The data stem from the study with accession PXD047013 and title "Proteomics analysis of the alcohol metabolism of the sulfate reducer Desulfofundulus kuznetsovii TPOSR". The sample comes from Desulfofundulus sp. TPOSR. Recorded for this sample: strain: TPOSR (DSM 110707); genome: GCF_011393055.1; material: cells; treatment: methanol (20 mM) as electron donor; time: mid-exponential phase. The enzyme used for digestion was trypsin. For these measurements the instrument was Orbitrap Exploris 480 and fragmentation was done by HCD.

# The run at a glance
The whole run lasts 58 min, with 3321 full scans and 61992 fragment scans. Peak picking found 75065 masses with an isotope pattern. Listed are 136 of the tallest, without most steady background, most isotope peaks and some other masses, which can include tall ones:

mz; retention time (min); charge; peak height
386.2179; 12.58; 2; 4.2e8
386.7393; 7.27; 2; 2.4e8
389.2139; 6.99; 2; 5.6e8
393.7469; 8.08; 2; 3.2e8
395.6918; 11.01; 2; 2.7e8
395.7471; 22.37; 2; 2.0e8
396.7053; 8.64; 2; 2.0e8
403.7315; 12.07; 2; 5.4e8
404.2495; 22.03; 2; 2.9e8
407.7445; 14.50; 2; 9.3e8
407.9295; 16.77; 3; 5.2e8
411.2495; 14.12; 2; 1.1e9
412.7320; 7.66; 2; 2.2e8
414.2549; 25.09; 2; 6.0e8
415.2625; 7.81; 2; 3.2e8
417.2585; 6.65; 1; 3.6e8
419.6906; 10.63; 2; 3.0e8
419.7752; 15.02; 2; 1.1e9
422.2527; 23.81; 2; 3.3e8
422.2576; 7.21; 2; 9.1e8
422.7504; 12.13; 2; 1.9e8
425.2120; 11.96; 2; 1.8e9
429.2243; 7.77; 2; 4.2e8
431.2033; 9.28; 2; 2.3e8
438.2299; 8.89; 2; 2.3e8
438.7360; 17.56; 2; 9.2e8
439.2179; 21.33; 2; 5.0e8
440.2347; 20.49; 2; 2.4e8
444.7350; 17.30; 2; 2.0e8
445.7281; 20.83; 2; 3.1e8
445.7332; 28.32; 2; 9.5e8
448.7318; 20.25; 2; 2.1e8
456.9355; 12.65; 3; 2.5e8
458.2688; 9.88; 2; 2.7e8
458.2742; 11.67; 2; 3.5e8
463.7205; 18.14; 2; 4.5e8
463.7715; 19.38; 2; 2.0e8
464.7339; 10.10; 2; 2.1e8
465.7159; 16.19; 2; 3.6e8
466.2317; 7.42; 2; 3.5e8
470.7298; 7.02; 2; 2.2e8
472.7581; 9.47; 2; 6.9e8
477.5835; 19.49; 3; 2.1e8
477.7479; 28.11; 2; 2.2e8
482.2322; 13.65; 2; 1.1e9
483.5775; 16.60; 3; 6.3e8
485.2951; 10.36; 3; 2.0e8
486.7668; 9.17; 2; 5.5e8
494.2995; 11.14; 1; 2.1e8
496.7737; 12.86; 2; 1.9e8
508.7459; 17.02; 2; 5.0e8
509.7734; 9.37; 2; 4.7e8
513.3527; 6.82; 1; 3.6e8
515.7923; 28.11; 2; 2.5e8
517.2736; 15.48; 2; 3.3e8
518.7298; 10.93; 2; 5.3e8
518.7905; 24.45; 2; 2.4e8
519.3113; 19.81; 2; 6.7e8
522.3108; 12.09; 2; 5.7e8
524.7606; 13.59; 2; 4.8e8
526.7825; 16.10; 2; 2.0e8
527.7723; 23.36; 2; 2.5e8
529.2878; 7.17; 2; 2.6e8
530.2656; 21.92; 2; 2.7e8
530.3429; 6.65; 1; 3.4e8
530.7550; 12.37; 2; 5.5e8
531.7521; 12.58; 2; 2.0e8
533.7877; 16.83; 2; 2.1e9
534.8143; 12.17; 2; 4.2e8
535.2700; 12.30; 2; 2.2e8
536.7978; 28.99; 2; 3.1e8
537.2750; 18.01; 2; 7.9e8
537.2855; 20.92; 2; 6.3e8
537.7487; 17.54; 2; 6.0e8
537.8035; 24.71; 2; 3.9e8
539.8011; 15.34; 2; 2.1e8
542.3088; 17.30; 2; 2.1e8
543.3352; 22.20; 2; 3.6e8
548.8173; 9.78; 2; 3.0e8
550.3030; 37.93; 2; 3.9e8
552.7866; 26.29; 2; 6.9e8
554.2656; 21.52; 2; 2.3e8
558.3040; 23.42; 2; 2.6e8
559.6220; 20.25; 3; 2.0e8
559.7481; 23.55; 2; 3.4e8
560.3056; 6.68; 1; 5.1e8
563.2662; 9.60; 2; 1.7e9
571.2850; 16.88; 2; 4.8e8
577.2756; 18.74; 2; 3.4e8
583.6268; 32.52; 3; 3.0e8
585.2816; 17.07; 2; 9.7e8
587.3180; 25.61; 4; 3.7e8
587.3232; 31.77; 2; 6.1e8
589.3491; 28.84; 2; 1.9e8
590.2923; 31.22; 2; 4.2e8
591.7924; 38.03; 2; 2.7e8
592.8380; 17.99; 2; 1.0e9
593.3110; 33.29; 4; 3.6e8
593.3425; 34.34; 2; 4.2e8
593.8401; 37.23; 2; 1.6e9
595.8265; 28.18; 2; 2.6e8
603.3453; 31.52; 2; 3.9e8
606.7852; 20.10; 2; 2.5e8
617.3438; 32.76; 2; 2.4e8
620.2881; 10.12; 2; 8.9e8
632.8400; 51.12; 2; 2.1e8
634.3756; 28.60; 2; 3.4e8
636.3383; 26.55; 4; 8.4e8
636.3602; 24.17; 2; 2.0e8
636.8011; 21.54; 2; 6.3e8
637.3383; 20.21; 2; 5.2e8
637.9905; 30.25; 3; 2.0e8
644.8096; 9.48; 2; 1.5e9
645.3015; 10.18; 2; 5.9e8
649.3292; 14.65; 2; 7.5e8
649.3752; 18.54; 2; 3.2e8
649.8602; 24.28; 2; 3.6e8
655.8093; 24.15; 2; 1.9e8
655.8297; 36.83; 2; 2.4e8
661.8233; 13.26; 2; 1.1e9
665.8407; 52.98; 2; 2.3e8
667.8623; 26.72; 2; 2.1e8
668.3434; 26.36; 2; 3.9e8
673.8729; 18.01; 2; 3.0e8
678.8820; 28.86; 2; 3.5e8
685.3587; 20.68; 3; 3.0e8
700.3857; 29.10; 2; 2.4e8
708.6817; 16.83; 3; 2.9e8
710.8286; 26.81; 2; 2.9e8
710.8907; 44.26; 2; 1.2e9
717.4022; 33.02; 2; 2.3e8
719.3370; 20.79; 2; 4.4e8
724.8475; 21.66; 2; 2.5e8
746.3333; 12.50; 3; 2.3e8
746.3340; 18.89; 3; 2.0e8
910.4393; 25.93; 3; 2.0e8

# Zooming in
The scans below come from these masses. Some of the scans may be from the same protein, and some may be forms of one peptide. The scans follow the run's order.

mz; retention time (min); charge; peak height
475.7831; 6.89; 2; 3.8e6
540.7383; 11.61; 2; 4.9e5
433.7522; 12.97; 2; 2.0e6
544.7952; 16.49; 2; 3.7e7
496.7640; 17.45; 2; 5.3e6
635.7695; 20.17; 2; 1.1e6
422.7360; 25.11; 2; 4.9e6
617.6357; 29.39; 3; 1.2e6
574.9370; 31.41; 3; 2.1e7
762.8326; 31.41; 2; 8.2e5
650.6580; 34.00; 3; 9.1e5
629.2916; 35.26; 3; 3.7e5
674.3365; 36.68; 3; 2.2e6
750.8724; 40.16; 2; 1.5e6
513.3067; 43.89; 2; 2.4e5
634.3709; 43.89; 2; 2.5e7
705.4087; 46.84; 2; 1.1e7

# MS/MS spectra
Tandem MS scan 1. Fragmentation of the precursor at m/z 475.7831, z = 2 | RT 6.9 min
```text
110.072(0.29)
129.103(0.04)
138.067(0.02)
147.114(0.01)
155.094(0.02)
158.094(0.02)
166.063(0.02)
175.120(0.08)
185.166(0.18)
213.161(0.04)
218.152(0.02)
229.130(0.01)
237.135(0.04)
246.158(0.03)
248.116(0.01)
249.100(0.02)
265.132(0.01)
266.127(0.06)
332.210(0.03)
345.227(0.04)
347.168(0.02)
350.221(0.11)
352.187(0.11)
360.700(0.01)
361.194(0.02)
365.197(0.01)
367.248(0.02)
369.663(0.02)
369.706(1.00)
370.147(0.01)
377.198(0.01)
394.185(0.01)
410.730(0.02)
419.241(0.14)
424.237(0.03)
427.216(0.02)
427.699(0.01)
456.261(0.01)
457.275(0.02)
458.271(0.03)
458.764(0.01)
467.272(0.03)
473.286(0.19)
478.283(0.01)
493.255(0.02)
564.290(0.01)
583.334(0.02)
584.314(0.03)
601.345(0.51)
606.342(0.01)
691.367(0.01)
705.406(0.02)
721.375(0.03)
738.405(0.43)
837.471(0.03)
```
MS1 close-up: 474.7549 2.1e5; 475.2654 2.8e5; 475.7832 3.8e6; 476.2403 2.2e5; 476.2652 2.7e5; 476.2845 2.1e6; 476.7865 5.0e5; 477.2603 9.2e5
Peak labels: 110.072 (H immonium); 158.094 (y1-17); 175.120 (y1); 185.166 (a2); 213.161 (b2); 229.130 (y2-17); 237.135 (VH internal); 246.158 (y2); 266.127 (HQ internal); 332.210 (b3-18); 345.227 (y3); 350.221 (b3); 361.194 (y6-17(2+)); 365.197 (VHQ internal); 369.706 (y6(2+)); 394.185 (HQQ internal); 410.730 (y7-17(2+)); 419.241 (y7(2+)); 456.261 (y4-17); 467.272 (parent-17(2+)); 473.286 (y4); 478.283 (b4); 493.255 (VHQQ internal); 584.314 (y5-17); 601.345 (y5); 606.342 (b5); 705.406 (b6); 721.375 (y6-17); 738.405 (y6); 837.471 (y7)
Suggested sequence: LVHQQVAR
Estimated probability: 0.99

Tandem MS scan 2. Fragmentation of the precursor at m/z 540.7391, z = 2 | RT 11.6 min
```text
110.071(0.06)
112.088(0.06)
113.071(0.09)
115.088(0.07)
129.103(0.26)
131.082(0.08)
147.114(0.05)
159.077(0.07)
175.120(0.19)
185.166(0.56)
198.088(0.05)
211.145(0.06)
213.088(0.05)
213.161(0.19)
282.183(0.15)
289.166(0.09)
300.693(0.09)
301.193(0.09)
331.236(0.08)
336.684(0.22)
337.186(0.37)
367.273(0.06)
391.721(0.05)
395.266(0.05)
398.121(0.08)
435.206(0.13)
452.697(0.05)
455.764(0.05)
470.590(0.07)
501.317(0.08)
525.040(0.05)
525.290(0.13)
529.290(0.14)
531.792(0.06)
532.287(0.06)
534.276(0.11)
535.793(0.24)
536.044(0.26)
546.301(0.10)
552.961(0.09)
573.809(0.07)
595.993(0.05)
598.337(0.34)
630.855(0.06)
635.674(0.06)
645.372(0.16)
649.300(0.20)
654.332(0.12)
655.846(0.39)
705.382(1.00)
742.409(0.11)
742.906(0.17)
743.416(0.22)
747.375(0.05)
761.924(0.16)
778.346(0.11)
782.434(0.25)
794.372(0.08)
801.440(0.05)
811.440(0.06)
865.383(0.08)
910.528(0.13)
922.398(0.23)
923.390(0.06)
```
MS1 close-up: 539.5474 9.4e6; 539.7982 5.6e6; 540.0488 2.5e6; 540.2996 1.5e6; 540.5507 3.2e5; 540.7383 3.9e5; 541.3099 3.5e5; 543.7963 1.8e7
Peak labels: 112.088 (R-17 immonium); 131.082 (a2); 159.077 (b2); 175.120 (y1); 198.088 (b3-18); 435.206 (y3); 452.697 (y8-18(2+)); 534.276 (y4); 649.300 (y5); 778.346 (y6); 865.383 (y7); 922.398 (y8)
Suggested sequence: GTGSEDVMER
Estimated probability: 0.90

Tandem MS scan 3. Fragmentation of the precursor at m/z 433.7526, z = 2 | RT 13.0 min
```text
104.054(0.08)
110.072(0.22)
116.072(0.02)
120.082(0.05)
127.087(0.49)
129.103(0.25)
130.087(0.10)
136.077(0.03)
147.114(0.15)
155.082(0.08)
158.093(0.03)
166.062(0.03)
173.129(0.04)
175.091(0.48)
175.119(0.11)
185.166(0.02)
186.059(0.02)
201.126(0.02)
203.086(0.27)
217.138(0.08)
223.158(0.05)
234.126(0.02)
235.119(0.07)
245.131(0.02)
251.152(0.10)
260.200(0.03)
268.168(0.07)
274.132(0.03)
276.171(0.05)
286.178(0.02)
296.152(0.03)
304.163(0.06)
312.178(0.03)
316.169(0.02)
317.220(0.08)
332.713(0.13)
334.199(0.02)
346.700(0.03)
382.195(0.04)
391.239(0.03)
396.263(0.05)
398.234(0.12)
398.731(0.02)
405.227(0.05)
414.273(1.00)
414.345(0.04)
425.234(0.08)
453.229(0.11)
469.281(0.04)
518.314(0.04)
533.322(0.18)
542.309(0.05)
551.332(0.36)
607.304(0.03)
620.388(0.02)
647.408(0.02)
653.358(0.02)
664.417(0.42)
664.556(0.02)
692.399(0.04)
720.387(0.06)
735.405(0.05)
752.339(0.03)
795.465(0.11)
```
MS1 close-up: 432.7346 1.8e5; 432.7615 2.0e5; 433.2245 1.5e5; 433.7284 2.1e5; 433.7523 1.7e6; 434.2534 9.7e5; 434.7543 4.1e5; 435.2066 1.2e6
Peak labels: 104.054 (M immonium); 110.072 (H immonium); 127.087 (PG-28 internal); 129.103 (y1-18); 130.087 (y1-17); 147.114 (y1); 155.082 (PG internal); 175.091 (a2); 203.086 (b2); 217.138 (MI-28 internal); 223.158 (IH-28 internal); 235.119 (HP internal); 245.131 (MI internal); 251.152 (IH internal); 260.200 (y2); 268.168 (PGL internal); 276.171 (y5(2+)); 316.169 (b3); 317.220 (y3); 332.713 (y6(2+)); 382.195 (MIH internal); 396.263 (y4-18); 398.234 (y7(2+)); 405.227 (IHPG internal); 414.273 (y4); 425.234 (parent-17(2+)); 453.229 (b4); 551.332 (y5); 607.304 (b6); 664.417 (y6); 692.399 (a7); 720.387 (b7); 795.465 (y7)
Suggested sequence: AMIHPGLK
Estimated probability: 0.99

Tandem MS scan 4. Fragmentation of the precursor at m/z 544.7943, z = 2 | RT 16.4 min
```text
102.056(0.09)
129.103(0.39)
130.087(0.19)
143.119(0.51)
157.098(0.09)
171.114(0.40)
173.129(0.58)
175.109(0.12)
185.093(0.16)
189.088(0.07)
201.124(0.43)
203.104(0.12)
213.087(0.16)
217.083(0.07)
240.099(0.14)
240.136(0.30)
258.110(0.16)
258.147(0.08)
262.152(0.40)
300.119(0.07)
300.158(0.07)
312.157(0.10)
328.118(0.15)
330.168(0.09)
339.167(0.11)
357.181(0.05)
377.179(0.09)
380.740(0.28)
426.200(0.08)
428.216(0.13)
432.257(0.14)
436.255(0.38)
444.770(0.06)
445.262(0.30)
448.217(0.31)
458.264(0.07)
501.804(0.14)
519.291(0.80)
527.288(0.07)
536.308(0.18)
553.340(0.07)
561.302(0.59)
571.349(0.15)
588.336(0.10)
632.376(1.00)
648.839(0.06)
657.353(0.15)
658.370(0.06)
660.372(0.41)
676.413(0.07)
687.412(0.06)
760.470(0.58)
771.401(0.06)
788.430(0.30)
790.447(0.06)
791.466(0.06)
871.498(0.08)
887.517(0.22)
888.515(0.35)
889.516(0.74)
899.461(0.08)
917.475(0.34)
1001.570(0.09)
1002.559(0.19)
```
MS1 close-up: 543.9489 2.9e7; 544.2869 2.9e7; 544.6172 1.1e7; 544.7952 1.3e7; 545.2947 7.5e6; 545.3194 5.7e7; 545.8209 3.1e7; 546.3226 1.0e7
Peak labels: 102.056 (E immonium); 129.103 (y1-18); 130.087 (y1-17); 143.119 (a2); 171.114 (b2); 258.147 (y2-18); 300.158 (b3); 428.216 (b4); 432.257 (y3); 660.372 (y5); 771.401 (y6-17); 788.430 (y6); 899.461 (y7-18); 917.475 (y7)
Suggested sequence: AVEQEVREK selected as M+1
Estimated probability: 0.90
Other contenders: AVEQVEREK selected as M+1 (prob. 0.10)
The peaks leave doubt about the order of one residue pair.

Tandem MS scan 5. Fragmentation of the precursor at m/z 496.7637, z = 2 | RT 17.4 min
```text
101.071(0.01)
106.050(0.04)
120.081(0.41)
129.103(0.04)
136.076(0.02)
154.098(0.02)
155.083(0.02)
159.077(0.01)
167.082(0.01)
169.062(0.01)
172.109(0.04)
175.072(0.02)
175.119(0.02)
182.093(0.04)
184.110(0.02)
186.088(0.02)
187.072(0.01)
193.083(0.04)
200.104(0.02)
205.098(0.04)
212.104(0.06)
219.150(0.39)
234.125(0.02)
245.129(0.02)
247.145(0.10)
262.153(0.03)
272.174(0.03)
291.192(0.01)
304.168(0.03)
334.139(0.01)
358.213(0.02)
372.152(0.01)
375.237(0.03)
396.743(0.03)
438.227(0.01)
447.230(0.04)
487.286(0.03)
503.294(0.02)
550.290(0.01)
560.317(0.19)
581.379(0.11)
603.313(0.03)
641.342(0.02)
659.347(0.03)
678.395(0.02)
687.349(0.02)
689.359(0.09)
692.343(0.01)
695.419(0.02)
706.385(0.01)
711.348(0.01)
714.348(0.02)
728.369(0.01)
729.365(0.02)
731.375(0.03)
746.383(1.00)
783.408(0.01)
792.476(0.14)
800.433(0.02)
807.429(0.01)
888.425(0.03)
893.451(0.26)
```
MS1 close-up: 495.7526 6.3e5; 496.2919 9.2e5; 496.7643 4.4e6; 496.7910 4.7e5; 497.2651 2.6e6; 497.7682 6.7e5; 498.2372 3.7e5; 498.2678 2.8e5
Peak labels: 101.071 (Q immonium); 106.050 (y1); 120.081 (F immonium); 159.077 (GE-28 internal); 169.062 (GE-18 internal); 186.088 (GQ internal); 187.072 (GE internal); 205.098 (FG internal); 219.150 (a2); 245.129 (y2-17); 247.145 (b2); 262.153 (y2); 304.168 (b3); 334.139 (FGE internal); 358.213 (y3-17); 372.152 (GEGQ internal); 375.237 (y3); 438.227 (y8-18(2+)); 447.230 (y8(2+)); 503.294 (y4); 560.317 (y5); 689.359 (y6); 714.348 (b7-17); 728.369 (y7-18); 731.375 (b7); 746.383 (y7); 893.451 (y8)
Suggested sequence: VFGEGQIRS
Estimated probability: 0.99

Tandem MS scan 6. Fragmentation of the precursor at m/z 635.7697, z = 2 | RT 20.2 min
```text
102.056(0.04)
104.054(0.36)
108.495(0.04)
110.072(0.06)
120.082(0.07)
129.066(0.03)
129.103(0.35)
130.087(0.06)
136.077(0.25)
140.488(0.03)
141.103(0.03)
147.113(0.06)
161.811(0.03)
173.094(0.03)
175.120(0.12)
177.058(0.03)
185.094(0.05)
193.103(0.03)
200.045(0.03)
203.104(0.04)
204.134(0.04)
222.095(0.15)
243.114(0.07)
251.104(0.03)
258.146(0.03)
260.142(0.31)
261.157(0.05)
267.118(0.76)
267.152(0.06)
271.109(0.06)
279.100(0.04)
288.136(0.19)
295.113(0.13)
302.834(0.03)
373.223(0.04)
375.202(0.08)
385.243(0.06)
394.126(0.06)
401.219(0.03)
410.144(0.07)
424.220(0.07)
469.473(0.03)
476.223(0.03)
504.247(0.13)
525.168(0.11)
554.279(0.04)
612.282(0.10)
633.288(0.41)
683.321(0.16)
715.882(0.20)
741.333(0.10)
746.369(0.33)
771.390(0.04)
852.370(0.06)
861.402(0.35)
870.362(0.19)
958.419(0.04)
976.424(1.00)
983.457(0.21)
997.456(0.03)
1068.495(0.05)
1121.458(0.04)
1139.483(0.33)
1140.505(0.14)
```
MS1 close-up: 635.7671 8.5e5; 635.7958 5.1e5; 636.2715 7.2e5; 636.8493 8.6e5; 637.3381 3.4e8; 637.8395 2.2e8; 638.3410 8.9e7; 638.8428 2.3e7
Peak labels: 102.056 (E immonium); 104.054 (M immonium); 136.077 (Y immonium); 175.120 (y1); 251.104 (YD-28 internal); 267.118 (a2); 279.100 (YD internal); 295.113 (b2); 375.202 (y3); 394.126 (YDD internal); 410.144 (b3); 504.247 (y4); 525.168 (b4); 633.288 (y5); 746.369 (y6); 861.402 (y7); 958.419 (y8-18); 976.424 (y8); 1139.483 (y9)
Suggested sequence: MYDDIEEAER
Estimated probability: 0.99

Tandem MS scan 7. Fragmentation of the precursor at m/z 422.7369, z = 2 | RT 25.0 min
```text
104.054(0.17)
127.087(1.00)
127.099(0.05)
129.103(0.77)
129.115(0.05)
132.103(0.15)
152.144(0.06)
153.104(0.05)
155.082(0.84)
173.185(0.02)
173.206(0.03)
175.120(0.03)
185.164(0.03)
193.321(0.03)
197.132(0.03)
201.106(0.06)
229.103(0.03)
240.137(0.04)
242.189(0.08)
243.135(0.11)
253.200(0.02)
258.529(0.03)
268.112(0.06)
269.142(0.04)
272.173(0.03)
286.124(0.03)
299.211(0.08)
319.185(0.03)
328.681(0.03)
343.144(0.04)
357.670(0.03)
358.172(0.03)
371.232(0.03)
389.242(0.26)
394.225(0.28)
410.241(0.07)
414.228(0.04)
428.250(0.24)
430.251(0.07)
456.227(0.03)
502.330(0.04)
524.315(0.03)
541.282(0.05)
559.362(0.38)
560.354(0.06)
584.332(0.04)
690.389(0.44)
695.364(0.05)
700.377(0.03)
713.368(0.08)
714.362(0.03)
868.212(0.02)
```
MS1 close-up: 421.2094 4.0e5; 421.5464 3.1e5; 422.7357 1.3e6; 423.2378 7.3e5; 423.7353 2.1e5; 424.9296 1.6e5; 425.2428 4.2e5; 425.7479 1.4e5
Peak labels: 104.054 (M immonium); 127.087 (a2); 132.103 (y1); 155.082 (b2); 201.106 (PM-28 internal); 229.103 (PM internal); 242.189 (LK internal); 243.135 (y2-18); 268.112 (b3-18); 286.124 (b3); 299.211 (GLK internal); 343.144 (b4); 371.232 (y3-18); 389.242 (y3); 394.225 (y7(2+)); 428.250 (GLKE internal); 430.251 (MGLK internal); 456.227 (b5); 502.330 (y4); 690.389 (y6); 695.364 (b7-18); 713.368 (b7)
Suggested sequence: GPMGLKEL
Estimated probability: 0.99

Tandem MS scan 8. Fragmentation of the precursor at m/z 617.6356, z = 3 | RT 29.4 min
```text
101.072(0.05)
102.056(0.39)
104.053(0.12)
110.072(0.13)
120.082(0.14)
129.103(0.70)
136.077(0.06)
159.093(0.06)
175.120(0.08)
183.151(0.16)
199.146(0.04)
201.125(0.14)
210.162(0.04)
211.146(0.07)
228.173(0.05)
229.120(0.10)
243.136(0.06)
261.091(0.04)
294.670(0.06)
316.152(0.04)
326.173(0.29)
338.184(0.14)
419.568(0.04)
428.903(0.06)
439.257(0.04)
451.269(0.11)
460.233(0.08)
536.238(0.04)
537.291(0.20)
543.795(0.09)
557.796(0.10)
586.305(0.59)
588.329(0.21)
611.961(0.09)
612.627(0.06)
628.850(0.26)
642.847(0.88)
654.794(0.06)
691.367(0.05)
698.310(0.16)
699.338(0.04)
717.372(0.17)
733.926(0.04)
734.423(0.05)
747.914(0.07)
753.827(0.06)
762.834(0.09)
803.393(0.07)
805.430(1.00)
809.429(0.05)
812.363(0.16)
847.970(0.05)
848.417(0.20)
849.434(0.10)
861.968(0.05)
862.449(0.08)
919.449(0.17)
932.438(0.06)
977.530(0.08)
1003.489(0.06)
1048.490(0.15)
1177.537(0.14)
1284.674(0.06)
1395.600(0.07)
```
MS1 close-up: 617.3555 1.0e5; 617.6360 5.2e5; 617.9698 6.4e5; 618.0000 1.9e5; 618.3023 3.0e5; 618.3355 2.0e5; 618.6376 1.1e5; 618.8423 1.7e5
Peak labels: 102.056 (E immonium); 104.053 (M immonium); 110.072 (H immonium); 136.077 (Y immonium); 175.120 (y1); 210.162 (b2-18); 211.146 (b2-17); 228.173 (b2); 294.670 (y4(2+)); 316.152 (VES internal); 338.184 (y2); 439.257 (b4-17); 451.269 (y3); 460.233 (y7(2+)); 588.329 (y4); 611.961 (parent-17(3+)); 654.794 (y10(2+)); 698.310 (y11(2+)); 717.372 (y5); 753.827 (y12-18(2+)); 762.834 (y12(2+)); 803.393 (b7); 812.363 (y13(2+)); 848.417 (y6); 919.449 (y7); 932.438 (b8); 1003.489 (b9); 1048.490 (y8); 1177.537 (y9); 1395.600 (y11)
Suggested sequence: KVVESMEEAMEHIYR
Estimated probability: 0.99

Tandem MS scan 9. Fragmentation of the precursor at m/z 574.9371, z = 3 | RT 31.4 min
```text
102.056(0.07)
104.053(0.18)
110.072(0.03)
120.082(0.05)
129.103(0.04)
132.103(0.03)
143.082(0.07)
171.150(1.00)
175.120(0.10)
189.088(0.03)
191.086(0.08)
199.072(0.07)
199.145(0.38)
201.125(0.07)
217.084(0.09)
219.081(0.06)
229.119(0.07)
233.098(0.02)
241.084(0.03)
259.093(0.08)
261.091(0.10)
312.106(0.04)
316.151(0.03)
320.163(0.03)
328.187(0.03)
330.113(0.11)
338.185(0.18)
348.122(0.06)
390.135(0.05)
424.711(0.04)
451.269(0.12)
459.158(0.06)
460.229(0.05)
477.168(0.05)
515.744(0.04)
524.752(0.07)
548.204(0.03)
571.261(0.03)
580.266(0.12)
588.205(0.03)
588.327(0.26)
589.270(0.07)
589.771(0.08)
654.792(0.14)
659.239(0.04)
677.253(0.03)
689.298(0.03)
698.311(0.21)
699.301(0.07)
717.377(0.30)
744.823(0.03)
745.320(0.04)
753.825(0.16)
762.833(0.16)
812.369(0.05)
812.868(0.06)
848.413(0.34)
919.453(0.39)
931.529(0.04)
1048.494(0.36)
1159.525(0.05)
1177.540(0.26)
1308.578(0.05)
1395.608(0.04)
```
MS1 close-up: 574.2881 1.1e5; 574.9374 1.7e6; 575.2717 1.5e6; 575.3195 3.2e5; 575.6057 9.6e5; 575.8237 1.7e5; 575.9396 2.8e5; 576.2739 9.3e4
Relative to scan 8, the neutral mass is about 128.10 Da lighter. Shared peaks include scan 8's y7(2+), y8, y9, y10(2+), y11, y11(2+), y12(2+) and y13(2+).
Peak labels: 102.056 (E immonium); 104.053 (M immonium); 110.072 (H immonium); 171.150 (a2); 175.120 (y1); 189.088 (ES-28 internal); 191.086 (SM-28 internal); 199.072 (ES-18 internal); 199.145 (b2); 201.125 (VE-28 internal); 217.084 (ES internal); 219.081 (SM internal); 229.119 (VE internal); 233.098 (ME-28 internal); 241.084 (EE-18 internal); 259.093 (EE internal); 261.091 (ME internal); 316.151 (VES internal); 328.187 (b3); 330.113 (ESM-18 internal); 338.185 (y2); 348.122 (ESM internal); 390.135 (MEE internal); 424.711 (y6(2+)); 451.269 (y3); 460.229 (y7(2+)); 477.168 (ESME internal); 515.744 (y8-18(2+)); 524.752 (y8(2+)); 580.266 (y9-18(2+)); 588.327 (y4); 589.270 (y9(2+)); 589.771 (y9(2+)+i); 654.792 (y10(2+)); 689.298 (y11-18(2+)); 698.311 (y11(2+)); 717.377 (y5); 753.825 (y12-18(2+)); 762.833 (y12(2+)); 812.369 (y13(2+)); 812.868 (y13(2+)+i); 848.413 (y6); 919.453 (y7); 1048.494 (y8); 1159.525 (y9-18); 1177.540 (y9); 1308.578 (y10); 1395.608 (y11)
Suggested sequence: VVESMEEAMEHIYR
Estimated probability: 0.99

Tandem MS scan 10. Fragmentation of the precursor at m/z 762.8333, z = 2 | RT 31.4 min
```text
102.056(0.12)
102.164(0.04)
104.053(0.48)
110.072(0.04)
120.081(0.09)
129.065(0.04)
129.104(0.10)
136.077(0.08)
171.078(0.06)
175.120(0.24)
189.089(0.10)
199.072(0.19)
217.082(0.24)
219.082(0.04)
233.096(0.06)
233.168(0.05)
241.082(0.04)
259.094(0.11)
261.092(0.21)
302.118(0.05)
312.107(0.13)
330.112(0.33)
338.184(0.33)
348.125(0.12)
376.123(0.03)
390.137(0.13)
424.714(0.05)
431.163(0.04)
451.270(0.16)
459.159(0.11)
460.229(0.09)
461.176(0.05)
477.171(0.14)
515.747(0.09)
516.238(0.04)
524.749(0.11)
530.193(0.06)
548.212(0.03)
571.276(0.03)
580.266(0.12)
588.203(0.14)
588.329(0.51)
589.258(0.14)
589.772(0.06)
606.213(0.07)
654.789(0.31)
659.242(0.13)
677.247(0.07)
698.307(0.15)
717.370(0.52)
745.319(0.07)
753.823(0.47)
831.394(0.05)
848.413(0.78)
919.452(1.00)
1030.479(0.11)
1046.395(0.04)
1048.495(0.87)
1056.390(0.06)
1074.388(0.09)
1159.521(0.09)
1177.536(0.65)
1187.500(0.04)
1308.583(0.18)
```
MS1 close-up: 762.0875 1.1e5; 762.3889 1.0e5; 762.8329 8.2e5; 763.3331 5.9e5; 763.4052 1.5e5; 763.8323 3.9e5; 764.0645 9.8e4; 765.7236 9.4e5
Relative to scan 9, this peptide measures about 198.14 Da lighter. The two peak together, so the shorter may have broken off the longer in the ion source. Recurring here: that scan's y7, y7(2+), y8, y8(2+), y9, y10, y10(2+) and y11(2+).
Peak labels: 102.056 (a1); 104.053 (M immonium); 110.072 (H immonium); 136.077 (Y immonium); 175.120 (y1); 189.089 (a2); 199.072 (b2-18); 217.082 (b2); 219.082 (SM internal); 233.096 (ME-28 internal); 241.082 (EE-18 internal); 259.094 (EE internal); 261.092 (ME internal); 330.112 (b3-18); 338.184 (y2); 348.125 (b3); 390.137 (MEE internal); 424.714 (y6(2+)); 451.270 (y3); 459.159 (b4-18); 460.229 (y7(2+)); 461.176 (MEEA internal); 477.171 (b4); 515.747 (y8-18(2+)); 516.238 (y8-17(2+)); 524.749 (y8(2+)); 580.266 (y9-18(2+)); 588.203 (b5-18); 588.329 (y4); 606.213 (b5); 654.789 (y10(2+)); 659.242 (b6-18); 677.247 (b6); 698.307 (y11(2+)); 717.370 (y5); 753.823 (parent-18(2+)); 831.394 (y6-17); 848.413 (y6); 919.452 (y7); 1030.479 (y8-18); 1046.395 (a9); 1048.495 (y8); 1056.390 (b9-18); 1074.388 (b9); 1159.521 (y9-18); 1177.536 (y9); 1308.583 (y10)
Suggested sequence: ESMEEAMEHIYR
Estimated probability: 0.99

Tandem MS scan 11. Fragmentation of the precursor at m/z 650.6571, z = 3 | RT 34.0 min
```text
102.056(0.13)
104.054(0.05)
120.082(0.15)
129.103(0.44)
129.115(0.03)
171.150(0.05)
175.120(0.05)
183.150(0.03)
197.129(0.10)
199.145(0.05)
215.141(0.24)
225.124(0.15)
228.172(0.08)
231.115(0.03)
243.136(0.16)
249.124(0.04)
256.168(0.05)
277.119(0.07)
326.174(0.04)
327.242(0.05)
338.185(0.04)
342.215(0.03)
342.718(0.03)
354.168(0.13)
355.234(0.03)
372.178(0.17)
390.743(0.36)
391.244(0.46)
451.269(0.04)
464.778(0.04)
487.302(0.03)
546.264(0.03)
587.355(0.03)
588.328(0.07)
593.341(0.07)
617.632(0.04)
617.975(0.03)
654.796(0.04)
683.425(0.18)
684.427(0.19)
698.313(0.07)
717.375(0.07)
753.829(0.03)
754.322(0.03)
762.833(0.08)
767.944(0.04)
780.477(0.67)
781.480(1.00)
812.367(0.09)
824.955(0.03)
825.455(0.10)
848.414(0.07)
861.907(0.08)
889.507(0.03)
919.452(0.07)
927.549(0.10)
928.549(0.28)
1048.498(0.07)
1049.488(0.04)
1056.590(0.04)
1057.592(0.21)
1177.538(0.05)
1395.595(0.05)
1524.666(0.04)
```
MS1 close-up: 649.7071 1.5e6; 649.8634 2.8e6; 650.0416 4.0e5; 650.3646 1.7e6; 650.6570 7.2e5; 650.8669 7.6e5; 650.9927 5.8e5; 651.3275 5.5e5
Against scan 8, the neutral mass is about 99.06 Da heavier. The peaks in common include that scan's y6, y7, y8, y9, y10(2+), y11(2+), y12(2+) and y13(2+). Moved by the same mass: that scan's b2 to 327.242 (b3 here).
Peak labels: 102.056 (E immonium); 104.054 (M immonium); 129.115 (R immonium); 175.120 (y1); 228.172 (b2); 327.242 (b3); 338.185 (y2); 451.269 (y3); 588.328 (y4); 617.632 (y15(3+)); 654.796 (y10(2+)); 698.313 (y11(2+)); 717.375 (y5); 753.829 (y12-18(2+)); 754.322 (y12-17(2+)); 762.833 (y12(2+)); 812.367 (y13(2+)); 848.414 (y6); 861.907 (y14(2+)); 919.452 (y7); 1048.498 (y8); 1177.538 (y9); 1524.666 (y12)
Suggested sequence: VKVVESMEEAMEHIYR
Estimated probability: 0.99

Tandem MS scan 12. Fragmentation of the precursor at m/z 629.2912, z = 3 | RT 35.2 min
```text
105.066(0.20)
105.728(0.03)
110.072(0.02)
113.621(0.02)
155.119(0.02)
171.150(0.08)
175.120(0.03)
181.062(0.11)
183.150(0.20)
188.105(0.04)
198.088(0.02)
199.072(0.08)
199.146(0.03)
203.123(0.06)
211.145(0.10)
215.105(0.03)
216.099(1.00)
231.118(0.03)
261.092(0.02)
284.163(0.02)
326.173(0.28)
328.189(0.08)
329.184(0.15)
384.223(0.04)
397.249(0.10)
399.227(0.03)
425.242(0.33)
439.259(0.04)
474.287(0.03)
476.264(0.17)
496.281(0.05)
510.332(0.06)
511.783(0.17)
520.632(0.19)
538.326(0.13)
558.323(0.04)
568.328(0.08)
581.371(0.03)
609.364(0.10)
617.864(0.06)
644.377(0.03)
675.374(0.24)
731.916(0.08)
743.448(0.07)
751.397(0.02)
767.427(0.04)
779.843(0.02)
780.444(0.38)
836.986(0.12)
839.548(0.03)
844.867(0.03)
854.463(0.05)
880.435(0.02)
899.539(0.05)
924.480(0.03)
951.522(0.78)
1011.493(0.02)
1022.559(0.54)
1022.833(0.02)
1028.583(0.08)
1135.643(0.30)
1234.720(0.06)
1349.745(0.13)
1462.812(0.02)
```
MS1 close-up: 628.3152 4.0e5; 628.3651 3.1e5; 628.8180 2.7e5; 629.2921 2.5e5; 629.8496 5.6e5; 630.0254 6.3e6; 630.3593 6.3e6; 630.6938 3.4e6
Relative to scan 9, the neutral mass is about 163.06 Da heavier. Recurring here: scan 9's b2 and b3. Shifted by that mass, divided by the ion's charge: that scan's y4 to 751.397 (y5 here), y5 to 880.435 (y6 here), y6 to 1011.493 (y7 here), y11(2+) to 779.843 (y12(2+) here).
Peak labels: 110.072 (H immonium); 171.150 (a2); 199.146 (b2); 328.189 (b3); 751.397 (y5); 779.843 (y12(2+)); 880.435 (y6); 1011.493 (y7)
Suggested sequence: VVESMEEAMEHIYRY
Estimated probability: 0.55

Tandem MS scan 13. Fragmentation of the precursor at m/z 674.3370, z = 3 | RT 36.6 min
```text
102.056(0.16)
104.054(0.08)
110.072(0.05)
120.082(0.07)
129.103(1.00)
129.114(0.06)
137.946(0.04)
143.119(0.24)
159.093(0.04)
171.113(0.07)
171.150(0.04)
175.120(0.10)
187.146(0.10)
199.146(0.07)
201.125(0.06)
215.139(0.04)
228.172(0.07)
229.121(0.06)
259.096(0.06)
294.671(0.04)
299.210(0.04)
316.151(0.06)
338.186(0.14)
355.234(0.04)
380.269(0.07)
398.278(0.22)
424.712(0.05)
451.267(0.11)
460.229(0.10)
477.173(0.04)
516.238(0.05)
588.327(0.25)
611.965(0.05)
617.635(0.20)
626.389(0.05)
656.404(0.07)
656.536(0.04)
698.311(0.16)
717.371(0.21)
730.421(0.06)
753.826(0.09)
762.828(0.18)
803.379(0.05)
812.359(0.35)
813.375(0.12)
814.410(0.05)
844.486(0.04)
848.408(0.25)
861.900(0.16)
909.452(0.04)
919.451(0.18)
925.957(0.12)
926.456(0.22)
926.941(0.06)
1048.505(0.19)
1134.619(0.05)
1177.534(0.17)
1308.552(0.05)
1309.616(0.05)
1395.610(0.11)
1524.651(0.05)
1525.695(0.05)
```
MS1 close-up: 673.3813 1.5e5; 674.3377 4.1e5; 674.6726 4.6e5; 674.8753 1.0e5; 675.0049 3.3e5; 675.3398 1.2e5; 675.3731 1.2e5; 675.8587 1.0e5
Against scan 11, this peptide measures about 71.04 Da heavier. The peaks in common include scan 11's y8, y9, y11(2+), y12, y12(2+), y13(2+), y14(2+) and y15(3+). Shifted by that mass: that scan's b2 to 299.210 (b3 here), b3 to 398.278 (b4 here).
Peak labels: 102.056 (E immonium); 104.054 (M immonium); 110.072 (H immonium); 129.114 (R immonium); 143.119 (a2); 171.113 (b2); 171.150 (VV-28 internal); 175.120 (y1); 199.146 (VV internal); 201.125 (VE-28 internal); 228.172 (VK internal); 229.121 (VE internal); 259.096 (EE internal); 294.671 (y4(2+)); 299.210 (b3); 316.151 (VES internal); 338.186 (y2); 380.269 (b4-18); 398.278 (b4); 424.712 (y6(2+)); 451.267 (y3); 460.229 (y7(2+)); 516.238 (y8-17(2+)); 588.327 (y4); 617.635 (y15(3+)); 626.389 (b6); 698.311 (y11(2+)); 717.371 (y5); 753.826 (y12-18(2+)); 762.828 (y12(2+)); 812.359 (y13(2+)); 848.408 (y6); 861.900 (y14(2+)); 919.451 (y7); 925.957 (y15(2+)); 926.456 (y15(2+)+i); 1048.505 (y8); 1177.534 (y9); 1395.610 (y11); 1524.651 (y12)
Suggested sequence: AVKVVESMEEAMEHIYR
Estimated probability: 0.99

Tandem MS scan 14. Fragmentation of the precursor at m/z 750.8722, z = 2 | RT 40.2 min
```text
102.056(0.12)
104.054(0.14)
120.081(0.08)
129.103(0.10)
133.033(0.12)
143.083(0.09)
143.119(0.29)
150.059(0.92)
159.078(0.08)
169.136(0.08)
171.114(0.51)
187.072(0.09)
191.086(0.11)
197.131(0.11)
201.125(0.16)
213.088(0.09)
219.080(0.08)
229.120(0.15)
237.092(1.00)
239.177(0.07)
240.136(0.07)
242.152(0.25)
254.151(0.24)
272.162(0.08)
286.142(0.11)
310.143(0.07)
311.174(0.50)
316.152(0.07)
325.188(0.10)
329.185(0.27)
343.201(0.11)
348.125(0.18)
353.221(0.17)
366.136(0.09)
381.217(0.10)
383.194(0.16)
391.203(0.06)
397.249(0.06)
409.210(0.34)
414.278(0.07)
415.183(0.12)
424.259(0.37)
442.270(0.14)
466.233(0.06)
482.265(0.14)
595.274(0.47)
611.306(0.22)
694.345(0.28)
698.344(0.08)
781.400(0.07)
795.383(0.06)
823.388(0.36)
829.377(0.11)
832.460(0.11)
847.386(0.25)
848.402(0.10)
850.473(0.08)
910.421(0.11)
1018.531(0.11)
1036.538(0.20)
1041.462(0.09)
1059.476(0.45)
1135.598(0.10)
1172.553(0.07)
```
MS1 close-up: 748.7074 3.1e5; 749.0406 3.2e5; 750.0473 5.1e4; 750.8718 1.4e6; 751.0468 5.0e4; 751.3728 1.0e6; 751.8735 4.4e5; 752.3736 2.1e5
Peak labels: 102.056 (E immonium); 104.054 (M immonium); 143.119 (a2); 150.059 (y1); 159.078 (AS internal); 169.136 (PV-28 internal); 171.114 (b2); 187.072 (GE internal); 197.131 (PV internal); 201.125 (SL internal); 213.088 (PD internal); 219.080 (y2-18); 229.120 (EV internal); 237.092 (y2); 242.152 (b3); 254.151 (PVG internal); 272.162 (ASL internal); 286.142 (VGE internal); 310.143 (PDP internal); 311.174 (b4-18); 316.152 (VES internal); 329.185 (b4); 348.125 (y3-18); 366.136 (y3); 383.194 (PVGE internal); 409.210 (PDPV internal); 415.183 (GEVE internal); 424.259 (b5-18); 442.270 (b5); 466.233 (PDPVG internal); 482.265 (PVGEV internal); 595.274 (PDPVGE internal); 611.306 (PVGEVE internal); 829.377 (y8-18); 832.460 (b9-18); 847.386 (y8); 850.473 (b9); 1018.531 (b11-18); 1036.538 (b11); 1041.462 (y10-18); 1059.476 (y10); 1135.598 (b12); 1172.553 (y11)
Suggested sequence: AVASLPDPVGEVESM
Estimated probability: 0.99

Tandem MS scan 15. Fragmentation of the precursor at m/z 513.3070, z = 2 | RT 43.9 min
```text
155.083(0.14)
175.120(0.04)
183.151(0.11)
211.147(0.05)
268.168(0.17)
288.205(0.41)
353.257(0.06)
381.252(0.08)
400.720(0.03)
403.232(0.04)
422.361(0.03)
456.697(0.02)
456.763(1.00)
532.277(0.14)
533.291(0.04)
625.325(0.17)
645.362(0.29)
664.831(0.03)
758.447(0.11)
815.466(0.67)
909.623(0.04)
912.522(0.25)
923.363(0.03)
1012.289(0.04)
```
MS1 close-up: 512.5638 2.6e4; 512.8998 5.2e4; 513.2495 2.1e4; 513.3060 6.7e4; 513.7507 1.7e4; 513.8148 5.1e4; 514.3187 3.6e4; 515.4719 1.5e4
Peak labels: 155.083 (PG internal); 175.120 (y1); 183.151 (a2); 211.147 (b2); 268.168 (b3); 288.205 (y2); 353.257 (a4); 381.252 (b4); 403.232 (y3); 456.763 (y8(2+)); 532.277 (y4); 625.325 (PGLLED internal); 645.362 (y5); 758.447 (y6); 815.466 (y7); 912.522 (y8)
Suggested sequence: LPGLLEDLR
Estimated probability: 0.99

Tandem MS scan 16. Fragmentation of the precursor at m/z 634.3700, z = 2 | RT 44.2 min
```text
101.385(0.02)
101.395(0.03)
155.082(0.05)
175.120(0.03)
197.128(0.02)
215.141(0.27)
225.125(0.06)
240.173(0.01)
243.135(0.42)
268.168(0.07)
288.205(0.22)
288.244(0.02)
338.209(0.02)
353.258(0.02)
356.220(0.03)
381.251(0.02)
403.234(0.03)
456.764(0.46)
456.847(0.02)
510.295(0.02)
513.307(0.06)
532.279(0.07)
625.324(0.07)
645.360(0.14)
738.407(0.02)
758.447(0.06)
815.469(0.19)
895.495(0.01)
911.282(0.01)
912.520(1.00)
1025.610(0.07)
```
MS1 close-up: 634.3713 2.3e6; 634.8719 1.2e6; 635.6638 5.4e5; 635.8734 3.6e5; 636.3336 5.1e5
Against scan 15, this peptide measures about 242.13 Da heavier. The two peak together, so the shorter may have broken off the longer in the ion source. Recurring here: that scan's y2, y3, y4, y5, y6, y7, y8 and y8(2+). Shifted by that mass: scan 15's b3 to 510.295 (b5 here).
Peak labels: 155.082 (PG internal); 175.120 (y1); 215.141 (a2); 225.125 (b2-18); 243.135 (b2); 268.168 (LPG internal); 288.205 (y2); 338.209 (b3-18); 356.220 (b3); 381.251 (LLPG internal); 403.234 (y3); 456.764 (y8(2+)); 510.295 (b5); 513.307 (y9(2+)); 532.279 (y4); 625.324 (PGLLED internal); 645.360 (y5); 758.447 (y6); 815.469 (y7); 895.495 (y8-17); 912.520 (y8); 1025.610 (y9)
Suggested sequence: ELLPGLLEDLR
Estimated probability: 0.99

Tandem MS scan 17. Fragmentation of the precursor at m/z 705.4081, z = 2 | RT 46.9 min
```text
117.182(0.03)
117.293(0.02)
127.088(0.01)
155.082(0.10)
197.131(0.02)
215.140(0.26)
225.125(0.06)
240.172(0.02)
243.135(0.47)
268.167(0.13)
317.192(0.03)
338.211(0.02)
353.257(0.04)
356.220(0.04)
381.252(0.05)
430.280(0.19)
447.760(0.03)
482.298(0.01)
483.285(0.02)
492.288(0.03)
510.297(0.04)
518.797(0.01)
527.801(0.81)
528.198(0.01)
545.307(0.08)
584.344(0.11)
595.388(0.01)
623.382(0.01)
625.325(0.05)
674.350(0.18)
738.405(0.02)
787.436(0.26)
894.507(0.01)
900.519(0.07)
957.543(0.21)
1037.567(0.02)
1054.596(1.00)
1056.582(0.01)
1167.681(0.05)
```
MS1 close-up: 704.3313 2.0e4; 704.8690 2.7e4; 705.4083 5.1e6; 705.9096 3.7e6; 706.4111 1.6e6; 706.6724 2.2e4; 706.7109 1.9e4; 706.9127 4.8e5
Compared with scan 16, the neutral mass is about 142.08 Da heavier. The peaks in common include scan 16's b2, b3 and b5. Shifted by that mass: that scan's y1 to 317.192 (y3 here), y2 to 430.280 (y4 here), y3 to 545.307 (y5 here), y4 to 674.350 (y6 here), y5 to 787.436 (y7 here).
Peak labels: 127.088 (PG-28 internal); 155.082 (PG internal); 215.140 (a2); 225.125 (b2-18); 243.135 (b2); 268.167 (LPG internal); 317.192 (y3); 338.211 (b3-18); 356.220 (b3); 381.252 (LLPG internal); 430.280 (y4); 482.298 (a5); 492.288 (b5-18); 510.297 (b5); 518.797 (y10-18(2+)); 527.801 (y10(2+)); 545.307 (y5); 584.344 (y11(2+)); 595.388 (a6); 623.382 (b6); 625.325 (PGLLED internal); 674.350 (y6); 787.436 (y7); 900.519 (y8); 957.543 (y9); 1037.567 (y10-17); 1054.596 (y10); 1167.681 (y11)
Suggested sequence: ELLPGLLEDLRAA
Estimated probability: 0.99

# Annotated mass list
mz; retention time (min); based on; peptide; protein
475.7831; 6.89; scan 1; LVHQQVAR; proA
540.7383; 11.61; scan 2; GTGSEDVMER; Protease-4 (A0A1M6KBX2)
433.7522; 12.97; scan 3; AMIHPGLK; DUF155 domain-containing protein (A0A1M6IIE6)
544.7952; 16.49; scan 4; AVEQEVREK selected as M+1; a variant or close relative of proA
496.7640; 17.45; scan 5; VFGEGQIRS; proA
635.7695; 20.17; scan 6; MYDDIEEAER; DUF155 domain-containing protein (A0A1M6IIE6)
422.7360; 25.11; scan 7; GPMGLKEL; proA
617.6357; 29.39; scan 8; KVVESMEEAMEHIYR; proA
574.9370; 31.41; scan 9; VVESMEEAMEHIYR; proA
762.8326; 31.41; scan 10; ESMEEAMEHIYR; proA
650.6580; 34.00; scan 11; VKVVESMEEAMEHIYR; proA
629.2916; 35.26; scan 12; VVESMEEAMEHIYRY (uncertain); proA, if the peptide is right
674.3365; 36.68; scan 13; AVKVVESMEEAMEHIYR; proA
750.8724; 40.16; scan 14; AVASLPDPVGEVESM; proA
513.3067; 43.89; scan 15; LPGLLEDLR; proA
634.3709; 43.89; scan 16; ELLPGLLEDLR; proA
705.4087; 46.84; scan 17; ELLPGLLEDLRAA; proA

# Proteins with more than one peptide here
- Scans 1, 4, 5, 7, 8, 9, 10, 11, 13, 14, 15, 16 and 17: 13 peptides of Gamma-glutamyl phosphate reductase (proA, A0A1M6FHS5, Desulfofundulus thermosubterraneus) or of its close relatives. Scan 12 may belong here too.
- Scans 3 and 6: 2 peptides of DUF155 domain-containing protein (SAMN02745219_02335, A0A1M6IIE6, Desulfofundulus thermosubterraneus). These scans cover residues 136-143 and 241-250 of its 360 residues.